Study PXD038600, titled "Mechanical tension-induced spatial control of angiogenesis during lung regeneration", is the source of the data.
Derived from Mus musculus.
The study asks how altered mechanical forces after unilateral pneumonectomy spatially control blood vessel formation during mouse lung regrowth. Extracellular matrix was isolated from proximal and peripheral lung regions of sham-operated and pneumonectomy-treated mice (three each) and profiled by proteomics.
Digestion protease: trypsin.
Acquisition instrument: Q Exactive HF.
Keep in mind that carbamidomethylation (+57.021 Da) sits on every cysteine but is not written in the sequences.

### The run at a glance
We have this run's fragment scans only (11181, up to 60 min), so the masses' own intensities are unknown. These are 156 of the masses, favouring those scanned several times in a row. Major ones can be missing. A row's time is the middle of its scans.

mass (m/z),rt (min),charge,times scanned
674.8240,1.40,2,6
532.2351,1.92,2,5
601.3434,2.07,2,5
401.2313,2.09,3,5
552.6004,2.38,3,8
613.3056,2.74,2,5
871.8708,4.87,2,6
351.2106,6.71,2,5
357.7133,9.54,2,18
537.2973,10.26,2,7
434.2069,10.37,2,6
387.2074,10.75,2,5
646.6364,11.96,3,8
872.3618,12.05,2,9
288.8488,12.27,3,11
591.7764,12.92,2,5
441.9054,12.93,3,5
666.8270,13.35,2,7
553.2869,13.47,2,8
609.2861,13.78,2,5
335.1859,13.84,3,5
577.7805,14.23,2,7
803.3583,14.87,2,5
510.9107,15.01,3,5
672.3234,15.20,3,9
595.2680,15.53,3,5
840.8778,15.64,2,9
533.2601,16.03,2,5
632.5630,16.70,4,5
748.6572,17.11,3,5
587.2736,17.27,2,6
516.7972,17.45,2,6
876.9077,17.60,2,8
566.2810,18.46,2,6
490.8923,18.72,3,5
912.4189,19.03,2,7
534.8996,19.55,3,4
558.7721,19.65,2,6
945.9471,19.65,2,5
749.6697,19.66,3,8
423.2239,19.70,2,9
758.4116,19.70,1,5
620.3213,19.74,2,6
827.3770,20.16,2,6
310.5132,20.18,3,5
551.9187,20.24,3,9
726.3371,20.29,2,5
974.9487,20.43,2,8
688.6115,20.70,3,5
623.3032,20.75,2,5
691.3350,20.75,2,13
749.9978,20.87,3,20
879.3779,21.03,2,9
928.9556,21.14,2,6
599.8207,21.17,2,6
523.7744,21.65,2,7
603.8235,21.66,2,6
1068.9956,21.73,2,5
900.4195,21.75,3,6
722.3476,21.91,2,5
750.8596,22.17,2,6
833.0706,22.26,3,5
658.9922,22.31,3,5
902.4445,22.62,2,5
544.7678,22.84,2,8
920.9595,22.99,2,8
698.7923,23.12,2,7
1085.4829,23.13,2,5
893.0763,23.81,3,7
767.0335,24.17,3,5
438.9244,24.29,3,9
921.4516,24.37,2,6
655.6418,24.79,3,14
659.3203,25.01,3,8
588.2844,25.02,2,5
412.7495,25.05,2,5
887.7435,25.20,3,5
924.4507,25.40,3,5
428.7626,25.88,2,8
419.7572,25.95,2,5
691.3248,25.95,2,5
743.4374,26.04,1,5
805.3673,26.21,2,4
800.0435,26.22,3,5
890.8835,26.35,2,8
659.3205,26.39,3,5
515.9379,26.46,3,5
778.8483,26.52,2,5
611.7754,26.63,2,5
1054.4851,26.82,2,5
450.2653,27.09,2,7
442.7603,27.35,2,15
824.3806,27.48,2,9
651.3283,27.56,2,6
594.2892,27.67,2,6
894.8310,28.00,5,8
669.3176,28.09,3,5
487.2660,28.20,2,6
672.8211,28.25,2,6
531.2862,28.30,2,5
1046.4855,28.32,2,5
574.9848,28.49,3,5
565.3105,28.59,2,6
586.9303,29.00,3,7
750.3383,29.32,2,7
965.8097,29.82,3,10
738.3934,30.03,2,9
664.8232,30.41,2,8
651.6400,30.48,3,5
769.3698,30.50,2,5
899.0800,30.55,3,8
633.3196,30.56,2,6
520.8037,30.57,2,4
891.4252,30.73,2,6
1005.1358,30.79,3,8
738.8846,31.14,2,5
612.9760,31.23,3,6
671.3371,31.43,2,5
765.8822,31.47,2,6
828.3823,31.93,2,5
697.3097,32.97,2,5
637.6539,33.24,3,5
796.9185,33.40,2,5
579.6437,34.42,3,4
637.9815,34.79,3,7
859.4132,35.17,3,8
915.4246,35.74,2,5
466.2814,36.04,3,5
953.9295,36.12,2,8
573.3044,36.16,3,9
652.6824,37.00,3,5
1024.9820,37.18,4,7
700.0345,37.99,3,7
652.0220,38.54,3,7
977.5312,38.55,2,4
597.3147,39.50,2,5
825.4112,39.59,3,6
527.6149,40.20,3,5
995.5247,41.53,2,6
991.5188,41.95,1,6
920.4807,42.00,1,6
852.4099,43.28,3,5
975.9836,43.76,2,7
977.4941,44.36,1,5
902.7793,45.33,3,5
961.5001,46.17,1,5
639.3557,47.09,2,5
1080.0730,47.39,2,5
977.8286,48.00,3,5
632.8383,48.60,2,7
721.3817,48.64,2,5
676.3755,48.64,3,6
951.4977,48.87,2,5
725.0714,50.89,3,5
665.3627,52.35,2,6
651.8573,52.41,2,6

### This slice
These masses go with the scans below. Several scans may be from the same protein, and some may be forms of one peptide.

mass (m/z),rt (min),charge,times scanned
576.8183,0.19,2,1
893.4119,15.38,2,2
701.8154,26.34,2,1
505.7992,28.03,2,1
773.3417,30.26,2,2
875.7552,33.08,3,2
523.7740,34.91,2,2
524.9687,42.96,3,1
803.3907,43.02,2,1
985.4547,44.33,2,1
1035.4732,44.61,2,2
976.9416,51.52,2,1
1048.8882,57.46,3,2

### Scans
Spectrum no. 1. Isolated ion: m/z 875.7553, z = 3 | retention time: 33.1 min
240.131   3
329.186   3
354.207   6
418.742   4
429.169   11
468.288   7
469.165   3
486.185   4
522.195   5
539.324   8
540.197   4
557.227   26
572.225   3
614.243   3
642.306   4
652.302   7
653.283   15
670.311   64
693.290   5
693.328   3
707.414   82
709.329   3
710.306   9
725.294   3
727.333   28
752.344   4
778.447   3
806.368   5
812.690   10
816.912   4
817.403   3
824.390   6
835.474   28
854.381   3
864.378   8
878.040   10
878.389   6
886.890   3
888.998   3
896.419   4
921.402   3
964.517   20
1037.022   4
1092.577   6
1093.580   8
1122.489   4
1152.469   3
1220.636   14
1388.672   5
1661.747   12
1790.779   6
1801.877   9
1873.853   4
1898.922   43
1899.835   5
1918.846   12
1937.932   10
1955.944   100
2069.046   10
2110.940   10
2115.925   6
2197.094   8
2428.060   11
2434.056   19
Top hit: DGQQGAIGPP[Oxidation]GPQGEQGAEGAPAAPVPR
Chance of being right: 0.65
Alternative assignments: none close
From: EMILIN-1 (Emilin1, Q99K41), if the peptide is right
Interpreted peaks: y21 at 1955.94, y7 at 707.41, b7 at 670.31, y20 at 1898.92, b8 at 727.33, y9 at 835.47, b6 at 557.23, y10 at 964.52, b7-NH3 at 653.28, y13 at 1220.64, b18 at 1661.75, b21 at 1918.85, b4 at 429.17, y21-H2O at 1937.93, y22 at 2069.05, b8-NH3 at 710.31, y19 at 1801.88, y24 at 2197.09, y5 at 539.32, b7-H2O at 652.30, y4 at 468.29, b19 at 1790.78, y7(2+) at 354.21, b9 at 824.39, y12 at 1092.58, b9-H2O at 806.37, y15-H2O at 1388.67, b5 at 486.19, b6-NH3 at 540.20, b8-H2O at 709.33, int(APA) at 240.13, b5-NH3 at 469.17, y8 at 778.45

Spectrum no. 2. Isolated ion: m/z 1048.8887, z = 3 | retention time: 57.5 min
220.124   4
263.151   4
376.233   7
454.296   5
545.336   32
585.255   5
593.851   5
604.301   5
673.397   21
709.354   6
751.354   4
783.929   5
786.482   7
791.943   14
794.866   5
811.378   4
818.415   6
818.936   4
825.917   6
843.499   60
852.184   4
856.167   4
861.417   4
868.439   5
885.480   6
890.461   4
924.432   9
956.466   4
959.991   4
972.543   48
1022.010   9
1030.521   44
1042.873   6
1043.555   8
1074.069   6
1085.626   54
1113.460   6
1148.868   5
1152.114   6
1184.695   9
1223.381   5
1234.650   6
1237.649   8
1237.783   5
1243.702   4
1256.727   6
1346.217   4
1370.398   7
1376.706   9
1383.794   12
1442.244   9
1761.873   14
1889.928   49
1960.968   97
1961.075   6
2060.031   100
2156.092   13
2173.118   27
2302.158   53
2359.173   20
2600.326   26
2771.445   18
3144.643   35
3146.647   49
Top hit: LQLVGSGLHEAEAAGEAQQAVLEGLQGLLSR
Chance of being right: 0.90
Alternative assignments: none close
From: EMILIN-1 (Emilin1, Q99K41)
Interpreted peaks: b21 at 2060.03, b20 at 1960.97, y8 at 843.50, y10 at 1085.63, b23 at 2302.16, b19 at 1889.93, y9 at 972.54, b21(2+) at 1030.52, precursor at 3144.64, y5 at 545.34, b22 at 2173.12, b26 at 2600.33, y6 at 673.40, b24 at 2359.17, y15(2+) at 791.94, b18 at 1761.87, b22-NH3 at 2156.09, y13 at 1383.79, b14 at 1376.71, y11 at 1184.70, b29(2+) at 1442.24, b21-NH3(2+) at 1022.01, y7 at 786.48, precursor-H2O(3+) at 1042.87, b12 at 1234.65, b4 at 454.30

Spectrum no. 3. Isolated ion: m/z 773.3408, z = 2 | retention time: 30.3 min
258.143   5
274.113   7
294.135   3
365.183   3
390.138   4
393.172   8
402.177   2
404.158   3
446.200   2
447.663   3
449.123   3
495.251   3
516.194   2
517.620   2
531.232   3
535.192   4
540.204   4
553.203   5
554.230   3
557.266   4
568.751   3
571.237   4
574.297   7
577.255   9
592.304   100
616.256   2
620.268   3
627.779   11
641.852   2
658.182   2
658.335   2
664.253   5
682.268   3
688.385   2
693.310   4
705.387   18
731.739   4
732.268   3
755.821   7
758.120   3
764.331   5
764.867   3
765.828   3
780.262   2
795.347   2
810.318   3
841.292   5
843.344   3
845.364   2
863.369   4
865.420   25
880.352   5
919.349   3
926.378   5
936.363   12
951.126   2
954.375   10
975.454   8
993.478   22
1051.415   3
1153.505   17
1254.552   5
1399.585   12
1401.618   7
Top hit: GSFTCQCLPGYQK
Chance of being right: 0.99
Alternative assignments: none close
From: EGF-containing fibulin-like extracellular matrix protein 1 (Efemp1, Q8BPB5)
Interpreted peaks: y5 at 592.30, y7 at 865.42, y8 at 993.48, y6 at 705.39, y9 at 1153.51, b8-H2O at 936.36, y10(2+) at 627.78, b8 at 954.38, y9(2+) at 577.26, b4 at 393.17, b3-H2O at 274.11, y11 at 1401.62, precursor-H2O(2+) at 764.33, y2-NH3 at 258.14, b7 at 841.29, y10 at 1254.55, b5 at 553.20, a8 at 926.38, b5-H2O at 535.19, int(TCQ) at 390.14, y4 at 495.25, int(CQC) at 449.12, int(PGYQ) at 446.20, int(QCL) at 402.18

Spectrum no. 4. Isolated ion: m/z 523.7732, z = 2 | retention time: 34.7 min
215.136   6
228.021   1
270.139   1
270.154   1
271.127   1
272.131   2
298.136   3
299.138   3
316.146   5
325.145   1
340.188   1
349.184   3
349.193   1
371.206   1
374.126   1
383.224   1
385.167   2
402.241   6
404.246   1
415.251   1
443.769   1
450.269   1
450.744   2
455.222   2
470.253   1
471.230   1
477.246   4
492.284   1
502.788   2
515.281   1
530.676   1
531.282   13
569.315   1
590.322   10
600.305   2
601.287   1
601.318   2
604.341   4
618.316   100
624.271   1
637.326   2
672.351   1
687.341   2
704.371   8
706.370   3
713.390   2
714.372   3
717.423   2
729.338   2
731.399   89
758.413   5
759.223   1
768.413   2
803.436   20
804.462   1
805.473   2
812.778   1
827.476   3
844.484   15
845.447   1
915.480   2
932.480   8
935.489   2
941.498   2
Top hit: DSIISEINR
Chance of being right: 0.99
Alternative assignments: none close
From: EMILIN-1 (Emilin1, Q99K41)
Interpreted peaks: y5 at 618.32, y6 at 731.40, y7 at 844.48, y4 at 531.28, y3 at 402.24, b3 at 316.15, y6-NH3 at 714.37, b3-H2O at 298.14, y2-NH3 at 272.13, y5-H2O at 600.31, y6-H2O at 713.39, y5-NH3 at 601.29

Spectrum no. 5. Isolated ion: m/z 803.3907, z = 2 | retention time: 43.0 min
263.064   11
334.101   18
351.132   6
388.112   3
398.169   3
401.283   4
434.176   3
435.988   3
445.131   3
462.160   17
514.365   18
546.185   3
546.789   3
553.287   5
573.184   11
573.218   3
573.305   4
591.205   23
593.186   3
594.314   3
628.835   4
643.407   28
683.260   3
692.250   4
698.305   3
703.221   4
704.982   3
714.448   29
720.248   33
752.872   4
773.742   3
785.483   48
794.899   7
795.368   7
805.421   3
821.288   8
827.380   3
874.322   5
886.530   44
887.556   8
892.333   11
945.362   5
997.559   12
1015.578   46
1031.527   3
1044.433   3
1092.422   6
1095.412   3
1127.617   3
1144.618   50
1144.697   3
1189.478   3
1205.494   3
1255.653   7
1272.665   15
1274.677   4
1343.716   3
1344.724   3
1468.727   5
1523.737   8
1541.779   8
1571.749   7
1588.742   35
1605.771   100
Top hit: M[Oxidation]DAQEETAAEILLR
Chance of being right: 0.99
Alternative assignments: none close
From: EMILIN-1 (Emilin1, Q99K41)
Interpreted peaks: precursor at 1605.77, y10 at 1144.62, y7 at 785.48, y9 at 1015.58, y8 at 886.53, b6 at 720.25, y6 at 714.45, y5 at 643.41, b5 at 591.21, y4 at 514.37, b3 at 334.10, b4 at 462.16, y11 at 1272.67, y9-H2O at 997.56, b5-H2O at 573.18, b2 at 263.06, b8 at 892.33, b7 at 821.29, y11-NH3 at 1255.65, b10 at 1092.42, b9-H2O at 945.36, b8-H2O at 874.32, b6-NH3 at 703.22, y3 at 401.28, a6 at 692.25, b11 at 1205.49, b4-NH3 at 445.13, y12 M+1 at 1344.72, y12 at 1343.72

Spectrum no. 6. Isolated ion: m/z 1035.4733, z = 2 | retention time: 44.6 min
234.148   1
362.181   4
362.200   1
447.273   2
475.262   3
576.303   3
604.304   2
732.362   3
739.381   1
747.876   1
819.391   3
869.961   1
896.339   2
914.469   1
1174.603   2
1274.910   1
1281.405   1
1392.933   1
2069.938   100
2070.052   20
Top hit: [Gln->pyro-Glu]-QLHIEGASLELSDDDTESK
Chance of being right: 0.90
Alternative assignments: none close
From: Myosin-10 (Myh10, Q61879)
Interpreted peaks: precursor at 2069.94, b3 at 362.18, b4 at 475.26, b7 at 732.36, b8 at 819.39, b5 at 604.30, y8 at 896.34, b11 at 1174.60, b9-H2O at 914.47

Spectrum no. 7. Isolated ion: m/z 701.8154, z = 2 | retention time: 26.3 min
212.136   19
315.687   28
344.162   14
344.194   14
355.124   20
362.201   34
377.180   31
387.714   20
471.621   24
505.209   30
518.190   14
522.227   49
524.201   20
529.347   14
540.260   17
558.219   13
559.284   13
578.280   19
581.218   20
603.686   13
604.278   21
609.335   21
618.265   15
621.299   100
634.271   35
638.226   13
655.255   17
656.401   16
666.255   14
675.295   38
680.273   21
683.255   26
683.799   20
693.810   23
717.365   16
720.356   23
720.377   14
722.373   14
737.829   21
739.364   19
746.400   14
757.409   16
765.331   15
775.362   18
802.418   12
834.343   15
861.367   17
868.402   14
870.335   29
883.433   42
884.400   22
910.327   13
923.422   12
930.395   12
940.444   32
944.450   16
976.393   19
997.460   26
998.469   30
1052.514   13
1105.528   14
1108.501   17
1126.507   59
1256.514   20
Top hit: FEEGGYVVCNTK
Chance of being right: 0.99
Alternative assignments: none close
From: Galectin-9 (Lgals9, O08573)
Interpreted peaks: y5 at 621.30, y10 at 1126.51, y4 at 522.23, y7 at 883.43, y3 at 362.20, y8 at 940.44, int(GGYV) at 377.18, y9 M+1 at 998.47, y4-NH3 at 505.21, b6 at 683.26, y9 at 997.46, y5-NH3 at 604.28, b11 at 1256.51, y10-H2O at 1108.50, y3-H2O at 344.19, y6 at 720.38, y8-NH3 at 923.42

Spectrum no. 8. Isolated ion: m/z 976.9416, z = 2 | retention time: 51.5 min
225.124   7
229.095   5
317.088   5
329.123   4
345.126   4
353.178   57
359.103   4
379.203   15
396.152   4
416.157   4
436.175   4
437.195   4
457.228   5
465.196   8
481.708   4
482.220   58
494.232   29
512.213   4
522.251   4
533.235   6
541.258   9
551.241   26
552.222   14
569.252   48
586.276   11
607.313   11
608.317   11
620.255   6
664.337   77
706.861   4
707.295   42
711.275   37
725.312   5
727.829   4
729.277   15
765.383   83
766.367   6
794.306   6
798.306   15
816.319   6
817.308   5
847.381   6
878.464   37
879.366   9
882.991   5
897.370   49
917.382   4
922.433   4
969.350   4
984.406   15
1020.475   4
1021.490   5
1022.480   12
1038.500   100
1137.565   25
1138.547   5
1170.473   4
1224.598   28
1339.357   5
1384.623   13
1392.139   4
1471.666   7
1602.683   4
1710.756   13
Top hit: [Gln->pyro-Glu]-QLQESCSVCLTGLDGFR
Chance of being right: 0.99
Alternative assignments: none close
From: EMILIN-1 (Emilin1, Q99K41)
Interpreted peaks: y9 at 1038.50, y7 at 765.38, y6 at 664.34, b4 at 482.22, b3 at 353.18, b8-H2O at 897.37, b5 at 569.25, b6-H2O at 711.28, y8 at 878.46, y4 at 494.23, y11 at 1224.60, b5-H2O at 551.24, y10 at 1137.57, b7-H2O at 798.31, b6 at 729.28, y3 at 379.20, b5-NH3 at 552.22, y12 at 1384.62, y15-H2O at 1710.76, y5 at 607.31, a5 at 541.26, b4-NH3 at 465.20, y13 at 1471.67, b2 at 225.12, b7 at 816.32, b10-H2O at 1170.47, y9-H2O at 1020.48, y13-NH3(2+) at 727.83

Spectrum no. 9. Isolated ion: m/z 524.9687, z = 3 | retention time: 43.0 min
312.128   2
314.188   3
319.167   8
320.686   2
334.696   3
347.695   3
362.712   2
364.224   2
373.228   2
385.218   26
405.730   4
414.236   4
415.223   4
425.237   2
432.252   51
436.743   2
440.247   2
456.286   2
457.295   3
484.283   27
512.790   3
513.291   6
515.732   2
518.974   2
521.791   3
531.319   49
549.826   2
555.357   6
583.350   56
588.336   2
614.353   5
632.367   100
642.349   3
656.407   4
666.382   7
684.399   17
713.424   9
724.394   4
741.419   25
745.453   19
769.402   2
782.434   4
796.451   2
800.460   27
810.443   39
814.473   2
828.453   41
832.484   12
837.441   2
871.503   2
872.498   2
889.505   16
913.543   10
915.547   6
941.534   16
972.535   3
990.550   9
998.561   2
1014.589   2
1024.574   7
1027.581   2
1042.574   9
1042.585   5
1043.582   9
Top hit: RLDVVTGSLTVLSGR
Chance of being right: 0.99
Alternative assignments: none close
From: EMILIN-1 (Emilin1, Q99K41)
Interpreted peaks: y6 at 632.37, b5 at 583.35, y4 at 432.25, y5 at 531.32, b8 at 828.45, b8-H2O at 810.44, b4 at 484.28, a8 at 800.46, b3 at 385.22, b7 at 741.42, y7 at 745.45, b6 at 684.40, y9 at 889.51, b9 at 941.53, y8 at 832.48, a9 at 913.54, a7 at 713.42, y10 at 990.55, y3 at 319.17, b6-H2O at 666.38, b10-H2O at 1024.57, a5 at 555.36, b10 at 1042.59, y6-H2O at 614.35, b7-NH3 at 724.39, y4-H2O at 414.24, a6 at 656.41, y4-NH3 at 415.22, b8-H2O(2+) at 405.73, b10(2+) at 521.79, y10-H2O at 972.54, b10-H2O(2+) at 512.79, y8-H2O at 814.47, a4 at 456.29, y9-H2O at 871.50, a10 at 1014.59, y7-H2O(2+) at 364.22, y7(2+) at 373.23, precursor-H2O(3+) at 518.97, y9-NH3(2+) at 436.74

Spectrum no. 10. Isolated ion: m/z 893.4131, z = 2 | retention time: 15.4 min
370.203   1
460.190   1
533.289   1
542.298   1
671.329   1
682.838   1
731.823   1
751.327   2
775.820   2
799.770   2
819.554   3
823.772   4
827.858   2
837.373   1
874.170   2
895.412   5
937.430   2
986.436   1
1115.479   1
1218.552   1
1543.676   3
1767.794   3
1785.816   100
Top hit: LQQEATEHVTESEER
Chance of being right: 0.90
Alternative assignments: none close
From: EMILIN-1 (Emilin1, Q99K41)
Interpreted peaks: y14-H2O(2+) at 827.86, b8 at 937.43, y8 at 986.44, b6 at 671.33, y9 at 1115.48, b3 at 370.20

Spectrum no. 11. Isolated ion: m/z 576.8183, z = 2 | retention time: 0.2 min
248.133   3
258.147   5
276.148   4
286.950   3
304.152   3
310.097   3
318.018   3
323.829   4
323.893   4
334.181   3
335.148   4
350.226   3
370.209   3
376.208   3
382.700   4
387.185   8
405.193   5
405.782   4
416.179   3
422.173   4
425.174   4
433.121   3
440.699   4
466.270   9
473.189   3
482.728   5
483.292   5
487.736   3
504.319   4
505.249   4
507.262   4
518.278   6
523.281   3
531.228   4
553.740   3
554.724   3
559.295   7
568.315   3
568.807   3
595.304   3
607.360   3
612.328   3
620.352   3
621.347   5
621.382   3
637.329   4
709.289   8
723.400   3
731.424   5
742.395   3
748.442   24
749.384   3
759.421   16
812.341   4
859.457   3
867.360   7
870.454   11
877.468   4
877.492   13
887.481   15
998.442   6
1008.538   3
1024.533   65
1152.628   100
Top hit: KHQQLLEEK
Chance of being right: 0.99
Alternative assignments: none close
From: Myosin-10 (Myh10, Q61879)
Interpreted peaks: precursor at 1152.63, y8 at 1024.53, b6 at 748.44, y6 at 759.42, y7 at 887.48, b7 at 877.49, y7-NH3 at 870.45, y3-H2O at 387.19, y4 at 518.28, y2-H2O at 258.15, y3 at 405.19, int(QQLL) at 483.29, b6-NH3 at 731.42, int(HQQL) at 507.26, b4-NH3 at 505.25, y6-NH3 at 742.40, int(QQL) at 370.21, precursor-NH3(2+) at 568.32, b3-H2O at 376.21

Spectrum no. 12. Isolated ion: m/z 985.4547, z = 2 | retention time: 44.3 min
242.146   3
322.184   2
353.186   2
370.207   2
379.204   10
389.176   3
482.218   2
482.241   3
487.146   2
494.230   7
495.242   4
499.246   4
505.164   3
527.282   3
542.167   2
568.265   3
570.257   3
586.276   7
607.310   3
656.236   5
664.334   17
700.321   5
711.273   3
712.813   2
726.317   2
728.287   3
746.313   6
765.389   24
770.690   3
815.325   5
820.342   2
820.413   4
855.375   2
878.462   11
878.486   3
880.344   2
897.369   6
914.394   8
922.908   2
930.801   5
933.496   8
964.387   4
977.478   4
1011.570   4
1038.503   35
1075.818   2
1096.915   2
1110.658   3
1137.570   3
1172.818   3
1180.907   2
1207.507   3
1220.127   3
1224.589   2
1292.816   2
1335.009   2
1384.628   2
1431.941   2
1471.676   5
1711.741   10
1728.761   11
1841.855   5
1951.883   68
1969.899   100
Compared with scan 8, this peptide measures about 17.03 Da heavier. The peaks in common include scan 8's y6, y7, y8, y9, y10, y11, y12 and y13. Shifted by that mass: that scan's b2 to 242.15, b3 to 370.21, b4 to 499.25, b5 to 586.28, b6 to 746.31.
Top hit: QLQESCSVCLTGLDGFR
Chance of being right: 0.99
Alternative assignments: none close
From: EMILIN-1 (Emilin1, Q99K41)
Interpreted peaks: precursor at 1969.90, y9 at 1038.50, y7 at 765.39, y6 at 664.33, y8 at 878.46, y15 at 1728.76, y3 at 379.20, y15-NH3 at 1711.74, b8-H2O at 914.39, b5 at 586.28, y4 at 494.23, b6 at 746.31, b7-H2O at 815.33, y16 at 1841.86, y13 at 1471.68, b4 at 499.25, b5-H2O at 568.27, y10 at 1137.57, b2 at 242.15, b6-H2O at 728.29, int(QESC) at 505.16, y5 at 607.31, y12 at 1384.63, b3-NH3 at 353.19, b4-NH3 at 482.22, b3 at 370.21, y2 at 322.18, y11 at 1224.59

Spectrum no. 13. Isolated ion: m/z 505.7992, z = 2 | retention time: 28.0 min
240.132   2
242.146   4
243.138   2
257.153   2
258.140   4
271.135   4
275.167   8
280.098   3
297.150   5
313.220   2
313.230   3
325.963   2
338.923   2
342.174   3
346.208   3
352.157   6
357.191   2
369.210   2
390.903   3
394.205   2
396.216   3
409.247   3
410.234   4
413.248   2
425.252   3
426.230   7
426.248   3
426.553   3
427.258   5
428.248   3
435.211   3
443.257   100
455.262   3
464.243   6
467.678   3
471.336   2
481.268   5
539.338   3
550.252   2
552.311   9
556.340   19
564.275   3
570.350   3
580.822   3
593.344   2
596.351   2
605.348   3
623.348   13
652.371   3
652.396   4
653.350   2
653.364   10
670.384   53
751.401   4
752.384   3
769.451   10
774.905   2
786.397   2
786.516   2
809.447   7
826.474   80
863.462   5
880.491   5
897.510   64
Top hit: no confident match

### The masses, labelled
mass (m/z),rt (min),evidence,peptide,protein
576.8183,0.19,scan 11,KHQQLLEEK,Myh10
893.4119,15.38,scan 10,LQQEATEHVTESEER,Emilin1
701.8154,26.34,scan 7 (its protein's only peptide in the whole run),FEEGGYVVCNTK,Lgals9 (rests on one peptide)
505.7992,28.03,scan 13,unknown,-
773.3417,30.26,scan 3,GSFTCQCLPGYQK,Efemp1
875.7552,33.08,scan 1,DGQQGAIGPP[Oxidation]GPQGEQGAEGAPAAPVPR (uncertain),"Emilin1, if the peptide is right"
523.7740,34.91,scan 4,DSIISEINR,Emilin1
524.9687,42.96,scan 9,RLDVVTGSLTVLSGR,Emilin1
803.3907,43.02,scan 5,M[Oxidation]DAQEETAAEILLR,Emilin1
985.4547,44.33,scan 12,QLQESCSVCLTGLDGFR,Emilin1
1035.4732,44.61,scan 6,[Gln->pyro-Glu]-QLHIEGASLELSDDDTESK,Myh10
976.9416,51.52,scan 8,[Gln->pyro-Glu]-QLQESCSVCLTGLDGFR,Emilin1
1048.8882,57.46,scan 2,LQLVGSGLHEAEAAGEAQQAVLEGLQGLLSR,Emilin1

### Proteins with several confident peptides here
- Scans 2, 4, 5, 8, 9, 10 and 12: 6 peptides of EMILIN-1 (Emilin1, Q99K41). These scans cover residues 298-314, 369-383, 512-542, 547-560 and 684-707 of its 1017 residues. Scan 1 may belong here too.
- Scans 6 and 11: 2 peptides of Myosin-10 (Myh10, Q61879). These scans cover residues 881-889 and 1945-1963 of its 1976 residues.